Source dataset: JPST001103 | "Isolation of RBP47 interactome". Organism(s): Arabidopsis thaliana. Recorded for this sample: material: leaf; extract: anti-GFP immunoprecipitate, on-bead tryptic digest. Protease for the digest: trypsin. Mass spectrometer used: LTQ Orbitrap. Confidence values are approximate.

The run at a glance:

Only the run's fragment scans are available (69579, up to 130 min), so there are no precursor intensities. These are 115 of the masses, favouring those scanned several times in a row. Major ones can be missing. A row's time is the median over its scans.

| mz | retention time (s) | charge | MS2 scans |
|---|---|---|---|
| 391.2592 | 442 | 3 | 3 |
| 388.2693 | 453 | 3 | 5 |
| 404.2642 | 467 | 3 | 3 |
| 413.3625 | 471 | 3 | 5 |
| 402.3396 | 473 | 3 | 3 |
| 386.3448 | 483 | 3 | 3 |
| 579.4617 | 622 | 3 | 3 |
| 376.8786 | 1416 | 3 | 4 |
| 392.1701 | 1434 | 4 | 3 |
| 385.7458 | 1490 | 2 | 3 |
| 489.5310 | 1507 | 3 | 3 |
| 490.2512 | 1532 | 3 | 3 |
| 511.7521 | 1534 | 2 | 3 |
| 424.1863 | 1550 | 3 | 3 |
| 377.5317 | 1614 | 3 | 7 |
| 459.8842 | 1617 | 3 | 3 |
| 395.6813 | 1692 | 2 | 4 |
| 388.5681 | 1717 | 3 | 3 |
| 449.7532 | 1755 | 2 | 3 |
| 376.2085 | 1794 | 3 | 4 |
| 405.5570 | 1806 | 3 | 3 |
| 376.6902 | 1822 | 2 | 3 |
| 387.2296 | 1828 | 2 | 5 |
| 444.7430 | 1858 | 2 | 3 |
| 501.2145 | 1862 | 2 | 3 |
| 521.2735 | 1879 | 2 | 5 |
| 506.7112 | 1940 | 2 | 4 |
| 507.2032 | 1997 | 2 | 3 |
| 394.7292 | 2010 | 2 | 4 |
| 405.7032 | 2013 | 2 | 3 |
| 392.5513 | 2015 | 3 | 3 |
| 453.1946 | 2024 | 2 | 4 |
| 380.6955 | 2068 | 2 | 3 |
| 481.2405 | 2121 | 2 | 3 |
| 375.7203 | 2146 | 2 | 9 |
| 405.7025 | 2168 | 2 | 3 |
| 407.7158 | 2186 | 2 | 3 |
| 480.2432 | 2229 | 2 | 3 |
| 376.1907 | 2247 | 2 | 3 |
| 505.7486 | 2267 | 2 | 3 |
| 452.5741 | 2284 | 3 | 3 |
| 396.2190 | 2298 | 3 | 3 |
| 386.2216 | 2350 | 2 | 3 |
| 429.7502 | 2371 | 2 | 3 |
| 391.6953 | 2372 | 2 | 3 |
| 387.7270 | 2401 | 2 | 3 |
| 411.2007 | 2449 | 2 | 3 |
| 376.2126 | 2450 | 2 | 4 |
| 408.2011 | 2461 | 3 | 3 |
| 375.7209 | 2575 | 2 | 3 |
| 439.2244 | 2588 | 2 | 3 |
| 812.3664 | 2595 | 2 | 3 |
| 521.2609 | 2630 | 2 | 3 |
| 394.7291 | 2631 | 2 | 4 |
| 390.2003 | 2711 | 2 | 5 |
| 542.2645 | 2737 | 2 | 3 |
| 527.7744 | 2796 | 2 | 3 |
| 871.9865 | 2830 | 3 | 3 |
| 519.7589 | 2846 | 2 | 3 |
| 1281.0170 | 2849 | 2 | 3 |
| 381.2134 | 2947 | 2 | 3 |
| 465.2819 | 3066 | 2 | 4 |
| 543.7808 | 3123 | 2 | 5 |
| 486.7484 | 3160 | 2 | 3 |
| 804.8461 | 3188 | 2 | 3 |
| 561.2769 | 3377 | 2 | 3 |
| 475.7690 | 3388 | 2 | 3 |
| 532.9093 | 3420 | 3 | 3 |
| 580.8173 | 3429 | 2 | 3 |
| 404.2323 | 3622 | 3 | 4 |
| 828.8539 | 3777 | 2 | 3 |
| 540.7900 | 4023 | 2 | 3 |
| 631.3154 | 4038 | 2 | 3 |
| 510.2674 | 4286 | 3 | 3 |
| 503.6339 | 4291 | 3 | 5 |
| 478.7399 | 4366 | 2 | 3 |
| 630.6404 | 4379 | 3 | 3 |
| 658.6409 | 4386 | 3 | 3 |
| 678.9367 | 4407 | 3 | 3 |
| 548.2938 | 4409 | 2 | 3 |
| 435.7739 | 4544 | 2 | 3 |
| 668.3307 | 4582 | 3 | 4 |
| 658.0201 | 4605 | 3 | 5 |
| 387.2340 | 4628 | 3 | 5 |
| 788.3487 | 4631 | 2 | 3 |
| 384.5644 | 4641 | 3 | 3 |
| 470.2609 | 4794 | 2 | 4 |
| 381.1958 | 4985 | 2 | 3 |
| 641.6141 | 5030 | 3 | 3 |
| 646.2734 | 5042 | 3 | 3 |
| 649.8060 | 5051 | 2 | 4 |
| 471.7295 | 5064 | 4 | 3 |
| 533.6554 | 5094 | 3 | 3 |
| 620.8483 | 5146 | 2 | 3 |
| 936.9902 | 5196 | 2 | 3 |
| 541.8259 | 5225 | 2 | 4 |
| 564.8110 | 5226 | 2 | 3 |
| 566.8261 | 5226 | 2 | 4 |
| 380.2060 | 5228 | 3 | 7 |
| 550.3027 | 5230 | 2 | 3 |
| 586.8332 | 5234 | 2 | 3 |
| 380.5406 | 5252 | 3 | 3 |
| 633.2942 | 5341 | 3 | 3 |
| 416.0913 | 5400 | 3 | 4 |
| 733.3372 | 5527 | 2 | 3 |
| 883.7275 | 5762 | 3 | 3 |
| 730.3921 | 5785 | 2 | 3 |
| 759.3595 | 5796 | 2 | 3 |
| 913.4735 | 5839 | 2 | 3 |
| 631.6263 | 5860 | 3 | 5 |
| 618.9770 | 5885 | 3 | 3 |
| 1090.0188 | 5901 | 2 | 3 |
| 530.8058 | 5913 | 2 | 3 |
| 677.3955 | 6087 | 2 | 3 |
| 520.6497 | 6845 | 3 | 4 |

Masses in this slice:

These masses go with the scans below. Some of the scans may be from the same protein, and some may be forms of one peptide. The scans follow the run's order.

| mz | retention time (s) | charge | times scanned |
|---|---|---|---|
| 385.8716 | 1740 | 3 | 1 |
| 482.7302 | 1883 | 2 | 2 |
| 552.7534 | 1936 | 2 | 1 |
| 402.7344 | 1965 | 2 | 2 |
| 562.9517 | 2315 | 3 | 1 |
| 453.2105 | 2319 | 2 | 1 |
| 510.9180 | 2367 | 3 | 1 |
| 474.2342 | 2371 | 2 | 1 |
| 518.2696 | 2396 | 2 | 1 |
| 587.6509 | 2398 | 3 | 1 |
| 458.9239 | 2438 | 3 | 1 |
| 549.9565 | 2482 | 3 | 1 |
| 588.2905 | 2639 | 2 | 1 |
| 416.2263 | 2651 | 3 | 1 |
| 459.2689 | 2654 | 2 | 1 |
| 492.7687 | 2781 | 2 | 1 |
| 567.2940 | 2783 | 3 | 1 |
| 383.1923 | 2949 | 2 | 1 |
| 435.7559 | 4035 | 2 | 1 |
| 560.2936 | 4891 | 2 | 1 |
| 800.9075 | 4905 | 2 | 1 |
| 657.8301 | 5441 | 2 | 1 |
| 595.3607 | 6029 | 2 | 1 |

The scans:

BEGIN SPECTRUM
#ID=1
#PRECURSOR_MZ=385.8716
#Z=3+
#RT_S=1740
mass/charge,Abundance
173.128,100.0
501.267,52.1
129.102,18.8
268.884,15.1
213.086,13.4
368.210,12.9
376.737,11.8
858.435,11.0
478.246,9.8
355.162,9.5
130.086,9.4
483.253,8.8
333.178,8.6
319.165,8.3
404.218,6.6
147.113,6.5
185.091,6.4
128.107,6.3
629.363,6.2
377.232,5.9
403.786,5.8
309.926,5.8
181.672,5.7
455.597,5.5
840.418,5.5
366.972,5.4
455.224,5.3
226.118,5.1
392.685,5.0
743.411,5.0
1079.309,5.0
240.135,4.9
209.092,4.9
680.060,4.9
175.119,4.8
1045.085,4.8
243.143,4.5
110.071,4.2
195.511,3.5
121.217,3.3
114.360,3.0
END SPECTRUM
Ranking:
* SIPDNKPAGEK (confidence 99%)
Protein: hypothetical protein (AT9943_LOCUS21765, A0A7G2FJE9)
Fragment matches: a2 = 173.128; y5 = 501.267; y1-H2O = 129.102; int PD = 213.086; y8 = 858.435; y9²⁺ = 478.246; int PAGE = 355.162; y1-NH3 = 130.086; y5-H2O = 483.253; y3 = 333.178; y9³⁺ = 319.165; y4 = 404.218; y1 = 147.113; int PD-CO = 185.091; y6 = 629.363; y8-H2O = 840.418; int PDNK = 455.224; int PAG = 226.118; y7 = 743.411

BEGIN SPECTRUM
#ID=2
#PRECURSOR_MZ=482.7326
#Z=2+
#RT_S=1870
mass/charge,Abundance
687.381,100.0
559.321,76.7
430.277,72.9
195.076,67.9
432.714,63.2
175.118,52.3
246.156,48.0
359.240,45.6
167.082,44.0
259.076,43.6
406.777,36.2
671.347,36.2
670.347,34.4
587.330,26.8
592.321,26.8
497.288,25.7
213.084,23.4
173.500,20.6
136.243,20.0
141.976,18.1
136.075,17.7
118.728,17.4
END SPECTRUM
Ranking:
* EM(ox)QEALAR picked at isotope +1 (confidence 99%)
Protein: Eukaryotic translation initiation factor 5B (AT9943_LOCUS5686, A0A7G2E3E1)
Fragment matches: y6 = 687.381; y5 = 559.321; y4 = 430.277; y1 = 175.118; y2 = 246.156; y3 = 359.240; b2-H2O = 259.076; y6-NH3 13C = 671.347; y6-NH3 = 670.347

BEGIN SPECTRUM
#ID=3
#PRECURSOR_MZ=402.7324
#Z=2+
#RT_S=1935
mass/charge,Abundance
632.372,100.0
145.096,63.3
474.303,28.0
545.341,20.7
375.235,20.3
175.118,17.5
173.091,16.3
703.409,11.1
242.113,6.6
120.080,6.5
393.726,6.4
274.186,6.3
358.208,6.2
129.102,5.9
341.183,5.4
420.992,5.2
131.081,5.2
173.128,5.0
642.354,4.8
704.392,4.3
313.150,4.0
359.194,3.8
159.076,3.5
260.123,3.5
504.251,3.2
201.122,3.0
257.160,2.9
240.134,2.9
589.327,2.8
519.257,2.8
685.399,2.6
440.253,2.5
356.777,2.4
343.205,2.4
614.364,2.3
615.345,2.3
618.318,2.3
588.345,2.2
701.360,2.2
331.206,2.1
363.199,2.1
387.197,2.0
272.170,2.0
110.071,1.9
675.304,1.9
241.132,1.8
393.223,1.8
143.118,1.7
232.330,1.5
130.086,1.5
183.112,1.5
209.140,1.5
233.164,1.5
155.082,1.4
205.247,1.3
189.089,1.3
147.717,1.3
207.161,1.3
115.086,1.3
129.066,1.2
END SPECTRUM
Ranking:
* TASAVTVR (confidence 99%)
Protein: Large ribosomal subunit protein eL43y (RPL37AC, Q8RXU5) (or a close relative)
Fragment matches: y6 = 632.372; a2 = 145.096; y4 = 474.303; y5 = 545.341; y3 = 375.235; y1 = 175.118; b2 = 173.091; y7 = 703.409; b3-H2O = 242.113; parent-H2O²⁺ = 393.726; y2 = 274.186; y3-NH3 = 358.208; int AS-CO = 131.081; int VT-CO = 173.128; b4-H2O = 313.150; int SAVT = 359.194; int AS = 159.076; b3 = 260.123; int VT = 201.122; y2-NH3 = 257.160; y7-H2O = 685.399; y7-H2O²⁺ = 343.205; y6-H2O = 614.364; y6-NH3 = 615.345; int VT-H2O = 183.112; b2-H2O = 155.082

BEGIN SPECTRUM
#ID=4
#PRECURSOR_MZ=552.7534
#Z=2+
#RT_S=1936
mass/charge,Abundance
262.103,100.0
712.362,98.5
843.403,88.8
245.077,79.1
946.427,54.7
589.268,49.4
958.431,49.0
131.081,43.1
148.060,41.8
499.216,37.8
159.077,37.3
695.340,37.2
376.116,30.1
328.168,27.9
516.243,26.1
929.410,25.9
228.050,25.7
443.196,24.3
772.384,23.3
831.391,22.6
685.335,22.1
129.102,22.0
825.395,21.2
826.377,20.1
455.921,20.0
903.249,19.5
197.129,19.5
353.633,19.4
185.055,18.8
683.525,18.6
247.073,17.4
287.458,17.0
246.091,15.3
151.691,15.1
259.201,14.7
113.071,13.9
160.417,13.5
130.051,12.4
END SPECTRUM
Ranking:
* ASDNKPVMNE (confidence 99%)
Protein: Wound-induced basic protein (At3g07230, A0A654F4Y0)
Fragment matches: y2 = 262.103; b7 = 712.362; b8 = 843.403; y2-NH3 = 245.077; y8 = 946.427; y5 = 589.268; a2 = 131.081; y1 = 148.060; b5-NH3 = 499.216; b2 = 159.077; b7-NH3 = 695.340; y3-NH3 = 376.116; int PVM = 328.168; b5 = 516.243; y8-NH3 = 929.410; y7 = 831.391; b8-H2O = 825.395; b8-NH3 = 826.377; int PV = 197.129; int MN = 246.091; y1-H2O = 130.051

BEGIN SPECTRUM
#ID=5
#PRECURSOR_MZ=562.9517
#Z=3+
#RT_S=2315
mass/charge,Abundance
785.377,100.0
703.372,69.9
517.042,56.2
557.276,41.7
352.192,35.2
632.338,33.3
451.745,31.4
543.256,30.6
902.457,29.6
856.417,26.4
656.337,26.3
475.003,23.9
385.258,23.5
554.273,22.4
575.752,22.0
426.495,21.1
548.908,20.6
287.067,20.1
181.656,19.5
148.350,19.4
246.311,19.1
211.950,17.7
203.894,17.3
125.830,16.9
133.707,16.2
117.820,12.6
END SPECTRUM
Ranking:
* RQEELEAQAEEAKR (confidence 90%)
Protein: Eukaryotic translation initiation factor 5B (AT9943_LOCUS5686, A0A7G2E3E1)
Fragment matches: b6 = 785.377; y6 = 703.372; parent-NH3³⁺ = 557.276; y6²⁺ = 352.192; y5 = 632.338; y8²⁺ = 451.745; b4 = 543.256; y8 = 902.457; b7 = 856.417; b5 = 656.337

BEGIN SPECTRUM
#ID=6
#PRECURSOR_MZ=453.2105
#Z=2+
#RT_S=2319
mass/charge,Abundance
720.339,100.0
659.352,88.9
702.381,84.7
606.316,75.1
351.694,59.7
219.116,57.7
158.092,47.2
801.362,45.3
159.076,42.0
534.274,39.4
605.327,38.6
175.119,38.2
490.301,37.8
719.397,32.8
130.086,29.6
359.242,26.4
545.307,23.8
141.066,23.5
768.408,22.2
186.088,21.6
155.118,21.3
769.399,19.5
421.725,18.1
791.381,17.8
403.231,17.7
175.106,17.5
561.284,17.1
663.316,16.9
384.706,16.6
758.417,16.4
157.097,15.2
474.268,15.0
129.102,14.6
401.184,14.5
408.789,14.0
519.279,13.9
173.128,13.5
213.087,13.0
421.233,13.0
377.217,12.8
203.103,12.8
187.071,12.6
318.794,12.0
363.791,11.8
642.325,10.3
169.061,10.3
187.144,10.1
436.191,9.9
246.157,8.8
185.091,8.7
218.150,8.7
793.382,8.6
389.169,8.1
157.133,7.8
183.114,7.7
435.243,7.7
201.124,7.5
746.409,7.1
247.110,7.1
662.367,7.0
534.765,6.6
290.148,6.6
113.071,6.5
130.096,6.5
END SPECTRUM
Ranking:
* NAGEMLDR (confidence 99%)
Protein: ATP synthase subunit gamma, mitochondrial (ATPC, Q96250)
Fragment matches: y6 = 720.339; a2 = 158.092; y4 = 534.274; y1 = 175.119; b2 = 186.088; y7 = 791.381; y3 = 403.231; y5 = 663.316; b2-NH3 = 169.061; y2 = 290.148
Looks chimeric with: M(ox)VNADLAR, charge 2, m/z 453.23; its peaks: y2 = 246.157; b2 = 247.110; y3 = 359.242; y4 = 474.268; y5 = 545.307; y6 = 659.352; y7 = 758.417

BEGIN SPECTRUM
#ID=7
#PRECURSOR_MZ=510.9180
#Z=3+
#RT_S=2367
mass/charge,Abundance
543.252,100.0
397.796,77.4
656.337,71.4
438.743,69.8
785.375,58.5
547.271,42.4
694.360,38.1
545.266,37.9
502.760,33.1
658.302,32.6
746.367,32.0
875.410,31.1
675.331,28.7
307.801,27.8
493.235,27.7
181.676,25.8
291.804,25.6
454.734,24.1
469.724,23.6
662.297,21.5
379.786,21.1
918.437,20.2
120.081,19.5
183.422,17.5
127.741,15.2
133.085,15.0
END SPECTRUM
Compared with scan 5, this peptide measures about 156.10 Da lighter. Shared peaks include that scan's b4, b5 and b6. Shifted by that mass: that scan's y6 to 547.271 (y5 here), y8 to 746.367 (y7 here).
Ranking:
* RQEELEAQAEEAK (confidence 90%)
Protein: Eukaryotic translation initiation factor 5B (AT9943_LOCUS5686, A0A7G2E3E1)
Fragment matches: b4 = 543.252; b5 = 656.337; b6 = 785.375; y5 = 547.271; y6-NH3 = 658.302; y7 = 746.367; y8 = 875.410; y6 = 675.331

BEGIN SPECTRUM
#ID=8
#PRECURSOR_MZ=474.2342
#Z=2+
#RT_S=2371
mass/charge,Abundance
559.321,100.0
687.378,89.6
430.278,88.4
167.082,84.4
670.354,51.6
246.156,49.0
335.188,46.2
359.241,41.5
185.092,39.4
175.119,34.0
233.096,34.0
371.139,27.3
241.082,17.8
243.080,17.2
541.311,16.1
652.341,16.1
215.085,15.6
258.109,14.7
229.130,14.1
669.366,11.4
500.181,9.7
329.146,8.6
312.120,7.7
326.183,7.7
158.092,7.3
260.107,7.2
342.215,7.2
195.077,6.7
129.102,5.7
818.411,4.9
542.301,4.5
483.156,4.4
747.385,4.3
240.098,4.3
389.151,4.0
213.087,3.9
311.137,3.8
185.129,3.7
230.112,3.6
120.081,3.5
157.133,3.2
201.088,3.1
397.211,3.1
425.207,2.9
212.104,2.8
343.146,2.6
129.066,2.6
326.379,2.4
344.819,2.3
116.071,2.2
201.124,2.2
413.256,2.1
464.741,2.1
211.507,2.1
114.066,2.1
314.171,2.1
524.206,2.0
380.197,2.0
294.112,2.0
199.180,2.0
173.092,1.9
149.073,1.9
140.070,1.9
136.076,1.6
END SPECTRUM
Ranking:
* EMQEALAR (confidence 99%)
Protein: Eukaryotic translation initiation factor 5B (AT9943_LOCUS5686, A0A7G2E3E1)
Fragment matches: y5 = 559.321; y6 = 687.378; y4 = 430.278; y6-NH3 = 670.354; y2 = 246.156; y6-H2O²⁺ = 335.188; y3 = 359.241; y1 = 175.119; a2 = 233.096; b3-H2O = 371.139; b2-H2O = 243.080; y5-H2O = 541.311; int QE = 258.109; y2-NH3 = 229.130; y6-H2O = 669.366; b4-H2O = 500.181; int QEA = 329.146; y1-NH3 = 158.092; int MQ = 260.107; y3-NH3 = 342.215; int QE-H2O = 240.098; b3 = 389.151; int QEA-H2O = 311.137; int AL = 185.129; int QE-CO = 230.112; int AL-CO = 157.133; int EA = 201.088; int EAL = 314.171; int EA-CO = 173.092

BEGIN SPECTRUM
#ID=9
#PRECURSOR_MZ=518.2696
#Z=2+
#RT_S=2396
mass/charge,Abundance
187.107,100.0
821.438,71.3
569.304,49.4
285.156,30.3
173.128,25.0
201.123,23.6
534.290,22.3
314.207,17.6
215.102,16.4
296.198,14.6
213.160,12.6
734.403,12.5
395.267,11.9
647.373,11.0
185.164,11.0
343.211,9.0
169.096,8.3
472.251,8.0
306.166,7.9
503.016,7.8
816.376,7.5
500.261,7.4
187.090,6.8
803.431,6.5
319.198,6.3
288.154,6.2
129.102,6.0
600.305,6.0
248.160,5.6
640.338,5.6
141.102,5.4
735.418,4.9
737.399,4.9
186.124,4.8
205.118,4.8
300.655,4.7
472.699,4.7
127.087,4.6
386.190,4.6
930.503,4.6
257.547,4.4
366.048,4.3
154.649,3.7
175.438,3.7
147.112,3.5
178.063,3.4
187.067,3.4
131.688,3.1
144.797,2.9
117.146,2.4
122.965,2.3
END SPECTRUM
Ranking:
* DVSSLSQATK (confidence 99%)
Protein: hypothetical protein (AT9943_LOCUS21765, A0A7G2FJE9)
Fragment matches: a2 = 187.107; y8 = 821.438; int SL-CO = 173.128; int SL = 201.123; y5 = 534.290; b2 = 215.102; y7 = 734.403; y6 = 647.373; y8-H2O = 803.431; y3 = 319.198; int SSL = 288.154; y1-H2O = 129.102; y2 = 248.160; y1 = 147.112

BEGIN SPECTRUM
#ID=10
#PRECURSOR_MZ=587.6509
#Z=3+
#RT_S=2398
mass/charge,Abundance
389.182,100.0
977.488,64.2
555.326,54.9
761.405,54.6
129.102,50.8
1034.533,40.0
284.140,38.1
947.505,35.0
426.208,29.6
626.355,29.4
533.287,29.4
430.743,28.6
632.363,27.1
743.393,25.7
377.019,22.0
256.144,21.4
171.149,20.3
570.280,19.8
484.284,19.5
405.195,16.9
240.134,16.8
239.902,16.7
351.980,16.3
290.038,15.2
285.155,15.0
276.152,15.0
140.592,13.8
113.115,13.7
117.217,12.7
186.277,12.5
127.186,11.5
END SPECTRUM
Ranking:
* KAAAAAAATSSVEVKEEK (confidence 99%)
Protein: Eukaryotic translation initiation factor 5B (AT9943_LOCUS5686, A0A7G2E3E1)
Fragment matches: b7 = 555.326; y6 = 761.405; y1-H2O = 129.102; y9 = 1034.533; y8 = 947.505; b8 = 626.355; y4 = 533.287; y7²⁺ = 430.743; y5 = 632.363; b16²⁺ = 743.393; b6 = 484.284; y3 = 405.195; int AAAA = 285.155; y2 = 276.152

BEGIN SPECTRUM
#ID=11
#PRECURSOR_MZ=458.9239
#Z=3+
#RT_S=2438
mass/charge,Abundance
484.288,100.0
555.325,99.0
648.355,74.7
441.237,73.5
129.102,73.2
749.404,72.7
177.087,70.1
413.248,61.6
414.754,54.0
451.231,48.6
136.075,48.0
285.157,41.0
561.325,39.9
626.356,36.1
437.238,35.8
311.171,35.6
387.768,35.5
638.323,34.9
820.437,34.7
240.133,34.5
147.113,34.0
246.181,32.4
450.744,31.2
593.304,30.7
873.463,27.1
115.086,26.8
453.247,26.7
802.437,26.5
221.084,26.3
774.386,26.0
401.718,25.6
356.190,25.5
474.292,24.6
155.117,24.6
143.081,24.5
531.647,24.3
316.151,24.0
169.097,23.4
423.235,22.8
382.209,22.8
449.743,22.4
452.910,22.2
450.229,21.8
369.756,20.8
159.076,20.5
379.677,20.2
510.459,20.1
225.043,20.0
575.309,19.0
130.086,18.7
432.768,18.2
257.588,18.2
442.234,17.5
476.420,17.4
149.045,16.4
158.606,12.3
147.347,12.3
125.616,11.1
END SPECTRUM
Compared with scan 10, this peptide measures about 386.18 Da lighter. Shared peaks include scan 10's b6, b7 and b8. Moved by the same mass: that scan's y5 to 246.181 (y2 here), y8 to 561.325 (y5 here), y9 to 648.355 (y6 here).
Ranking:
* KAAAAAAATSSVEVK (confidence 99%)
Protein: Eukaryotic translation initiation factor 5B (AT9943_LOCUS5686, A0A7G2E3E1)
Fragment matches: b6 = 484.288; b7 = 555.325; y6 = 648.355; y1-H2O = 129.102; y7 = 749.404; b5 = 413.248; int AAAA = 285.157; y5 = 561.325; b8 = 626.356; y9-H2O²⁺ = 437.238; y8 = 820.437; y1 = 147.113; y2 = 246.181; y9-H2O = 873.463; int AA-CO = 115.086; parent-NH3³⁺ = 453.247; y8-H2O = 802.437; y8-H2O²⁺ = 401.718; y4 = 474.292; int AA = 143.081; int SVE = 316.151; y1-NH3 = 130.086; b11-H2O²⁺ = 442.234

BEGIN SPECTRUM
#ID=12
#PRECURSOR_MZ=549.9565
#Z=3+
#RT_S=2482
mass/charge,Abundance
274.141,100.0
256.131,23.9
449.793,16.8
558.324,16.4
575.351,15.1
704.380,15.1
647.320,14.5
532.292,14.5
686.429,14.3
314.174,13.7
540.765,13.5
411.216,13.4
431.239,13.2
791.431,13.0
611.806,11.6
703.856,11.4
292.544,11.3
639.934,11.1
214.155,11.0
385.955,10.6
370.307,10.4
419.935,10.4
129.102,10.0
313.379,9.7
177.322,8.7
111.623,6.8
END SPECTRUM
Ranking:
* QILANDTTSESGGVKK (confidence 90%)
Protein: hypothetical protein (AT9943_LOCUS21765, A0A7G2FJE9)
Fragment matches: y6-NH3 = 558.324; y6 = 575.351; y7 = 704.380; y13²⁺ = 647.320; y8 = 791.431; y12²⁺ = 611.806; y14²⁺ = 703.856; a2 = 214.155; y1-H2O = 129.102

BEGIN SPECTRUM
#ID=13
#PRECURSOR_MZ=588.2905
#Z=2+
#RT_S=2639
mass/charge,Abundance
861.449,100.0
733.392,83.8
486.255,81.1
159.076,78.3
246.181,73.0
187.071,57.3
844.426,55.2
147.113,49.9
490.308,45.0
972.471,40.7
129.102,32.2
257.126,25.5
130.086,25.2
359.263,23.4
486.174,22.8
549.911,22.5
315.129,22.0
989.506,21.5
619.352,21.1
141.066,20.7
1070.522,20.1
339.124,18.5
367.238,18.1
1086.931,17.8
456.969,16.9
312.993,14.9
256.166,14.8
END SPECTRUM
Ranking:
* DAQQNEMIVK (confidence 99%)
Protein: hypothetical protein (AT9943_LOCUS21765, A0A7G2FJE9)
Fragment matches: y7 = 861.449; y6 = 733.392; y8-H2O²⁺ = 486.255; a2 = 159.076; y2 = 246.181; b2 = 187.071; y7-NH3 = 844.426; y1 = 147.113; y4 = 490.308; y1-H2O = 129.102; int QQ = 257.126; y1-NH3 = 130.086; y3 = 359.263; b3 = 315.129; y8 = 989.506; y5 = 619.352

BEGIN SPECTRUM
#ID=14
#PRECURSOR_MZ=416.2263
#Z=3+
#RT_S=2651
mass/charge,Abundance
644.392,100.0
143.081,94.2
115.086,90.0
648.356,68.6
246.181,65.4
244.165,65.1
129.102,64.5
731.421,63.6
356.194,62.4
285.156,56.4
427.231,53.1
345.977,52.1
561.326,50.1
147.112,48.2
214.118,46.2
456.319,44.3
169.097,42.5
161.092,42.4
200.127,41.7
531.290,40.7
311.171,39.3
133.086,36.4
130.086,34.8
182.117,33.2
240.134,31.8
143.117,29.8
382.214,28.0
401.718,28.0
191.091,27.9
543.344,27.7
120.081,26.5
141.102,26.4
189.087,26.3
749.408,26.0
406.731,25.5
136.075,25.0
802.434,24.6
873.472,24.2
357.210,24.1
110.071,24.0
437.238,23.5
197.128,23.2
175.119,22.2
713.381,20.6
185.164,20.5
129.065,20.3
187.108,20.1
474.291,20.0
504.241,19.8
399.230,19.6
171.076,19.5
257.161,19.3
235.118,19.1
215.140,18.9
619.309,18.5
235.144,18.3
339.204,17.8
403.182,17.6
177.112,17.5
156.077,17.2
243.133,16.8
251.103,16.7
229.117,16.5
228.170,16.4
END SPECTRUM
Against scan 11, the neutral mass is about 128.09 Da lighter. The peaks in common include that scan's y1, y2, y4, y5, y6 and y7. Moved by the same mass: that scan's b5 to 285.156 (b4 here), b6 to 356.194 (b5 here), b7 to 427.231 (b6 here).
Ranking:
* AAAAAAATSSVEVK (confidence 99%)
Protein: Eukaryotic translation initiation factor 5B (AT9943_LOCUS5686, A0A7G2E3E1)
Fragment matches: b2 = 143.081; a2 = 115.086; y6 = 648.356; y2 = 246.181; y1-H2O = 129.102; b5 = 356.194; b4 = 285.156; b6 = 427.231; y5 = 561.326; y1 = 147.112; b3 = 214.118; y1-NH3 = 130.086; y8-H2O²⁺ = 401.718; y7 = 749.408; y8-H2O = 802.434; y9-H2O = 873.472; y3-H2O = 357.210; y9-H2O²⁺ = 437.238; y4 = 474.291; a4 = 257.161; int SSVE = 403.182; y2-H2O = 228.170

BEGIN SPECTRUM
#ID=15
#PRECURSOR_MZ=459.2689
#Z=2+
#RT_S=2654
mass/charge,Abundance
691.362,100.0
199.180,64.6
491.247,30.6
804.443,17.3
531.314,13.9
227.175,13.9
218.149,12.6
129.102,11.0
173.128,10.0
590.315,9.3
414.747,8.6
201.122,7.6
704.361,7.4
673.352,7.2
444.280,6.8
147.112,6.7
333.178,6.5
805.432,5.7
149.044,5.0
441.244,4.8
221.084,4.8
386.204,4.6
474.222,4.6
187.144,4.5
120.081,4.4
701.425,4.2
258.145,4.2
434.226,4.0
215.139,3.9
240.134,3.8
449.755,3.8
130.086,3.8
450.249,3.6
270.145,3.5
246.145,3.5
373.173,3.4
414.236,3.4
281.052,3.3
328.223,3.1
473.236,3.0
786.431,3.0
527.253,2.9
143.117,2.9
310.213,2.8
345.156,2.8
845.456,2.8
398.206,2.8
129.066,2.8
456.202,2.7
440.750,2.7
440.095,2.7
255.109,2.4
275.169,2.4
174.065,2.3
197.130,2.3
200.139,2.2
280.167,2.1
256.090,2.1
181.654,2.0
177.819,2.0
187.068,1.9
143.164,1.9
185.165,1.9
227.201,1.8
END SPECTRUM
Ranking:
* IITVGTDAK (confidence 99%)
Protein: Glycine dehydrogenase (decarboxylating) 1, mitochondrial (GLDP1, Q94B78)
Fragment matches: y7 = 691.362; a2 = 199.180; y5 = 491.247; y8 = 804.443; b2 = 227.175; y2 = 218.149; y1-H2O = 129.102; y6 = 590.315; y2-NH3 = 201.122; y7-H2O = 673.352; y1 = 147.112; y3 = 333.178; y5-NH3 = 474.222; int IT-CO = 187.144; int TVG = 258.145; y4 = 434.226; int IT = 215.139; int TVG-H2O = 240.134; y1-NH3 = 130.086; int VGTD = 373.173; b3 = 328.223; y5-H2O = 473.236; y8-H2O = 786.431; b3-H2O = 310.213; int IT-H2O = 197.130; y2-H2O = 200.139

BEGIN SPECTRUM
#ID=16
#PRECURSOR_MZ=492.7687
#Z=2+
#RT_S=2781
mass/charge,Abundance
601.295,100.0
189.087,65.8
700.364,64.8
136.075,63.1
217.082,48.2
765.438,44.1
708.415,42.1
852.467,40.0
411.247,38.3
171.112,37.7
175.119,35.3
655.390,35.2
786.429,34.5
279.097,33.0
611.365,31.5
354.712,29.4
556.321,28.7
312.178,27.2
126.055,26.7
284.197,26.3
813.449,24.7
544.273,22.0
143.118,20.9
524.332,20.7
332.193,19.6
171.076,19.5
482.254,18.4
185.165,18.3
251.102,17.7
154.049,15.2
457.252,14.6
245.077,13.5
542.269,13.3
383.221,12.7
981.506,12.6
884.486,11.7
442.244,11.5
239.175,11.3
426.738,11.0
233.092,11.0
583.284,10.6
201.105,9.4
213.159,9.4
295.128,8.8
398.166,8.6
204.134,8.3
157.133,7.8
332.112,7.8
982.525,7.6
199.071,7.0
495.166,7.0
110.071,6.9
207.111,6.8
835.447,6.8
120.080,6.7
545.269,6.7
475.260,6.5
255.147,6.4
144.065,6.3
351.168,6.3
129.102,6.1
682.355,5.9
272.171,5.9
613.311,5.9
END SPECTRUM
Ranking:
* TPMVVANPR (confidence 99%)
Protein: Uncharacterized protein At2g31800 (At2g31800, Q9SKC0)
Fragment matches: a2 = 171.112; y1 = 175.119; y6 = 655.390; y7 = 786.429; y5 = 556.321; y4 = 457.252; y8²⁺ = 442.244; y2-NH3 = 255.147; y2 = 272.171
Looks chimeric with: SEYDESGPSIVHR, charge 3, m/z 492.56; its peaks: b2 = 217.082; y2 = 312.178; y3 = 411.247; y4 = 524.332; y5 = 611.365; y6 = 708.415; y7 = 765.438; y8 = 852.467; y9 = 981.506

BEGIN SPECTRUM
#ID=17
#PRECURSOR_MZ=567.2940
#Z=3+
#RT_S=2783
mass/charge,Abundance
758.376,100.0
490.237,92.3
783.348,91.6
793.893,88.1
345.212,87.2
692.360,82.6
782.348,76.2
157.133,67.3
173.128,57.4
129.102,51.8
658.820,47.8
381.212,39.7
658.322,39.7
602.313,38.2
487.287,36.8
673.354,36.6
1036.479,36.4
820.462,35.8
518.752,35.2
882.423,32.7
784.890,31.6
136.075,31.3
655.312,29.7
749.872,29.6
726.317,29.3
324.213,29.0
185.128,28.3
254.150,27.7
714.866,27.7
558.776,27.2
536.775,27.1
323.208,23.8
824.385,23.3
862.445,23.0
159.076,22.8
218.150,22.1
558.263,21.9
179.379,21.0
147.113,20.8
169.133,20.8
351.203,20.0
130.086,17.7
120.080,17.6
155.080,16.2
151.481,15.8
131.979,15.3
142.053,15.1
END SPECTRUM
Ranking:
* IASIENN(deam)HKPVDYAK (confidence 75%)
* IASIEN(deam)NHKPVDYAK (confidence 20%)
Positional isomers that this scan does not fully resolve.
Protein: Eukaryotic translation initiation factor 5B (AT9943_LOCUS5686, A0A7G2E3E1)
Fragment matches for the leading candidate: y13²⁺ = 758.376; y14²⁺ = 793.893; y6 = 692.360; a2 = 157.133; y1-H2O = 129.102; y11²⁺ 13C = 658.820; y3 = 381.212; y11²⁺ = 658.322; y7 = 820.462; y14-H2O²⁺ = 784.890; Imm-Y = 136.075; y13-NH3²⁺ = 749.872; b2 = 185.128; b3-H2O = 254.150; y12²⁺ = 714.866; y9²⁺ = 536.775; int AS = 159.076; y2 = 218.150; y1 = 147.113; y1-NH3 = 130.086

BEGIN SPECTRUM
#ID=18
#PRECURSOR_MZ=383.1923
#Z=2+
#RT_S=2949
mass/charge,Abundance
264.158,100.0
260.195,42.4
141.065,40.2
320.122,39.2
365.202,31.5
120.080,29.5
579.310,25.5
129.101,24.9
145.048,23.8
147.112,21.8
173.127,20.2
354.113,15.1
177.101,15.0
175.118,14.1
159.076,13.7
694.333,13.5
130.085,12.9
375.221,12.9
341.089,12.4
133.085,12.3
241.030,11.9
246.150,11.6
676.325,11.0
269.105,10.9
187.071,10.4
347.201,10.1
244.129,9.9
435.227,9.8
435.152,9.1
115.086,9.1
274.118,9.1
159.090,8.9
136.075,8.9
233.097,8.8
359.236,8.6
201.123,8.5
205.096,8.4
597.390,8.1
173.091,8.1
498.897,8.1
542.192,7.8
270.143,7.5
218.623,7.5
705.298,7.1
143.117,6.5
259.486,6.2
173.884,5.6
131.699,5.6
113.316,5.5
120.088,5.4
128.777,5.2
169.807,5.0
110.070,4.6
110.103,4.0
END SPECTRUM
Ranking:
* ADGFDLK (confidence 80%)
* other (confidence 20%)
Protein: Glycine dehydrogenase (decarboxylating) 1, mitochondrial (GLDP1, Q94B78) (or a close relative), if the peptide is right
Fragment matches: y2 = 260.195; int DGF = 320.122; Imm-F = 120.080; y5 = 579.310; y1-H2O = 129.101; y1 = 147.112; a2 = 159.076; y6 = 694.333; y1-NH3 = 130.085; y3 = 375.221; y6-H2O = 676.325; b2 = 187.071

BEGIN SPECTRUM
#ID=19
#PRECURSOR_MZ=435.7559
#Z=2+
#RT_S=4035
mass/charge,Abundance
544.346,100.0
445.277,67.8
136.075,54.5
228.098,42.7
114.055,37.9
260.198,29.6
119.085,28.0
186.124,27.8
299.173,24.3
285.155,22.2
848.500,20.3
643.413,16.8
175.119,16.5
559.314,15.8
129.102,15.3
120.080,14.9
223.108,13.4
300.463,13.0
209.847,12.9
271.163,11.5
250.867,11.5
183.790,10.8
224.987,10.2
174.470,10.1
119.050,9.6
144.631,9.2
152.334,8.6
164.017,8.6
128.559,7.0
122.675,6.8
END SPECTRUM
Ranking:
* (ac)-ANVVGQLK (confidence 99%)
Protein: Uncharacterized protein At2g31800 (At2g31800, Q9SKC0)
Fragment matches: y5 = 544.346; y4 = 445.277; b2 = 228.098; b1 = 114.055; y2 = 260.198; a3 = 299.173; int VGQ = 285.155; y6 = 643.413; y1-H2O = 129.102

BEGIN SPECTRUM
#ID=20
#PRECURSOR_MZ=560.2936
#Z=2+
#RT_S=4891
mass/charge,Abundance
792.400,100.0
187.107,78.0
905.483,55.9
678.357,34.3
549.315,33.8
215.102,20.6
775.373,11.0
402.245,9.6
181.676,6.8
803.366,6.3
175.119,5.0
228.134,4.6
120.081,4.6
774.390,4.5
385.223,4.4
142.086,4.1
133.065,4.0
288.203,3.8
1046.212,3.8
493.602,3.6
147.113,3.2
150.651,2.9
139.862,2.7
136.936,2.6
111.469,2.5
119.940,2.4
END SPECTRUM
Ranking:
* DVINEFNLR (confidence 99%)
Protein: Eukaryotic translation initiation factor 5B (AT9943_LOCUS5686, A0A7G2E3E1)
Fragment matches: y6 = 792.400; a2 = 187.107; y7 = 905.483; y5 = 678.357; y4 = 549.315; b2 = 215.102; y6-NH3 = 775.373; y3 = 402.245; y1 = 175.119; int IN = 228.134; Imm-F = 120.081; y6-H2O = 774.390; y3-NH3 = 385.223; y2 = 288.203

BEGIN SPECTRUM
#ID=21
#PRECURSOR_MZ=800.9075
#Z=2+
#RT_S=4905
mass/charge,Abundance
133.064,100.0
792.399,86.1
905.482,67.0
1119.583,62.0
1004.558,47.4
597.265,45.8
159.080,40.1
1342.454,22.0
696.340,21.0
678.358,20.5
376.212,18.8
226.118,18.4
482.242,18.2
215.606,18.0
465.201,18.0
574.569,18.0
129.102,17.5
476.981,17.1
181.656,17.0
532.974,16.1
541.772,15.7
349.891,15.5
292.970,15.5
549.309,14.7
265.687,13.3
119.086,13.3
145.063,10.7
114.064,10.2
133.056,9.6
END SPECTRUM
Against scan 20, the neutral mass is about 481.23 Da heavier. Shared peaks include scan 20's y4, y5, y6 and y7. Moved by the same mass: scan 20's b2 to 696.340 (b6 here).
Ranking:
* (pyro)-QQNKDVINEFNLR (confidence 99%)
Protein: Eukaryotic translation initiation factor 5B (AT9943_LOCUS5686, A0A7G2E3E1)
Fragment matches: y6 = 792.399; y7 = 905.482; y9 = 1119.583; y8 = 1004.558; b5 = 597.265; b6 = 696.340; y5 = 678.358; b4 = 482.242; b4-NH3 = 465.201; y4 = 549.309

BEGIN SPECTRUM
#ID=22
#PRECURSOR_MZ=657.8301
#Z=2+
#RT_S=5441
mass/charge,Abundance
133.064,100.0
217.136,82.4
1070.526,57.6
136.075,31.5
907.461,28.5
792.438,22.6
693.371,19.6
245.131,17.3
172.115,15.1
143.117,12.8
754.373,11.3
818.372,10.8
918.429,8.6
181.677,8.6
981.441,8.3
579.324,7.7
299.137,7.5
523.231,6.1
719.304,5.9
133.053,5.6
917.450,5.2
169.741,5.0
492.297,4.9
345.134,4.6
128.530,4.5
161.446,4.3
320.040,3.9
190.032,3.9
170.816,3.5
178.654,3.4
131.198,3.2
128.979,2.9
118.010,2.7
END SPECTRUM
Ranking:
* MIYDVNSGLFR (confidence 99%)
Protein: Wound-induced basic protein (At3g07230, A0A654F4Y0)
Fragment matches: a2 = 217.136; y9 = 1070.526; Imm-Y = 136.075; y8 = 907.461; y7 = 792.438; y6 = 693.371; b2 = 245.131; y5 = 579.324; b4 = 523.231; b6-NH3 = 719.304; y4 = 492.297

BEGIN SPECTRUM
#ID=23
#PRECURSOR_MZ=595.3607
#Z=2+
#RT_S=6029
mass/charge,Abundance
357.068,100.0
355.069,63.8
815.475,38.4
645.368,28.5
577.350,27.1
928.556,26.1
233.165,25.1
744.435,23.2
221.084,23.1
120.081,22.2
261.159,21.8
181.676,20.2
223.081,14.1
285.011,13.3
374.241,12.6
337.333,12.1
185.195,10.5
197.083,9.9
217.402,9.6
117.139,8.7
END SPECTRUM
Ranking:
* FIIALNKVDR picked at isotope +1 (confidence 80%)
* other (confidence 20%)
Protein: a variant or close relative of Eukaryotic translation initiation factor 5B (AT9943_LOCUS5686, A0A7G2E3E1), if the peptide is right
Fragment matches: y7 = 815.475; y8 = 928.556; a2 = 233.165; y6 = 744.435; Imm-F = 120.081; b2 = 261.159; b3 = 374.241

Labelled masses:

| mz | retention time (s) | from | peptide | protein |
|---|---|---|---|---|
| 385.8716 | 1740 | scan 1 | SIPDNKPAGEK | hypothetical protein (A0A7G2FJE9) |
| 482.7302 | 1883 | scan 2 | EM(ox)QEALAR picked at isotope +1 | Eukaryotic translation initiation factor 5B (A0A7G2E3E1) |
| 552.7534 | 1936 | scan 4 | ASDNKPVMNE | Wound-induced basic protein (A0A654F4Y0) |
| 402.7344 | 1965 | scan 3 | TASAVTVR | RPL37AC (or a close relative) |
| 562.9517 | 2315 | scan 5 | RQEELEAQAEEAKR | Eukaryotic translation initiation factor 5B (A0A7G2E3E1) |
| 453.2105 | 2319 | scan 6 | NAGEMLDR | ATPC |
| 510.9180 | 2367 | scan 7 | RQEELEAQAEEAK | Eukaryotic translation initiation factor 5B (A0A7G2E3E1) |
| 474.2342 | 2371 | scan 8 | EMQEALAR | Eukaryotic translation initiation factor 5B (A0A7G2E3E1) |
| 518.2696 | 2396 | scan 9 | DVSSLSQATK | hypothetical protein (A0A7G2FJE9) |
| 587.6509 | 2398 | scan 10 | KAAAAAAATSSVEVKEEK | Eukaryotic translation initiation factor 5B (A0A7G2E3E1) |
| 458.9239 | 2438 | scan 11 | KAAAAAAATSSVEVK | Eukaryotic translation initiation factor 5B (A0A7G2E3E1) |
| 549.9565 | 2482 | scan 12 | QILANDTTSESGGVKK | hypothetical protein (A0A7G2FJE9) |
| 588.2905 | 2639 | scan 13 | DAQQNEMIVK | hypothetical protein (A0A7G2FJE9) |
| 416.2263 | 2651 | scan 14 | AAAAAAATSSVEVK | Eukaryotic translation initiation factor 5B (A0A7G2E3E1) |
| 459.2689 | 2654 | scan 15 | IITVGTDAK | GLDP1 |
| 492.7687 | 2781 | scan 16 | TPMVVANPR | Uncharacterized protein At2g31800 (Q9SKC0) |
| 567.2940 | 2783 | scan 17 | IASIENN(deam)HKPVDYAK (site uncertain) | Eukaryotic translation initiation factor 5B (A0A7G2E3E1) |
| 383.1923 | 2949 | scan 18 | ADGFDLK (uncertain) | GLDP1 (or a close relative), if the peptide is right |
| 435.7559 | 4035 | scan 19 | (ac)-ANVVGQLK | Uncharacterized protein At2g31800 (Q9SKC0) |
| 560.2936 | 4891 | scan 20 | DVINEFNLR | Eukaryotic translation initiation factor 5B (A0A7G2E3E1) |
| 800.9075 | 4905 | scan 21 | (pyro)-QQNKDVINEFNLR | Eukaryotic translation initiation factor 5B (A0A7G2E3E1) |
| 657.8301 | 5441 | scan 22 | MIYDVNSGLFR | Wound-induced basic protein (A0A654F4Y0) |
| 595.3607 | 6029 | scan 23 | FIIALNKVDR picked at isotope +1 (uncertain) | a variant or close relative of Eukaryotic translation initiation factor 5B (A0A7G2E3E1), if the peptide is right |

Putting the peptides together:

- Scans 1, 9, 12 and 13: 4 peptides of hypothetical protein (AT9943_LOCUS21765, A0A7G2FJE9). These scans cover residues 282-297, 543-552 and 827-847 of its 1366 residues.
- Scans 2, 5, 7, 8, 10, 11, 14, 17, 20 and 21: 9 peptides of Eukaryotic translation initiation factor 5B (AT9943_LOCUS5686, A0A7G2E3E1). These scans cover residues 367-384, 415-422, 447-460, 850-862 and 1212-1226 of its 1311 residues. Scan 23 may belong here too.
- Scans 4 and 22: 2 peptides of Wound-induced basic protein (At3g07230, A0A654F4Y0). These scans cover residues 1-11 and 37-46 of its 46 residues.
- Scans 16 and 19: 2 peptides of Uncharacterized protein At2g31800 (At2g31800, Q9SKC0). These scans cover residues 2-9 and 173-181 of its 489 residues.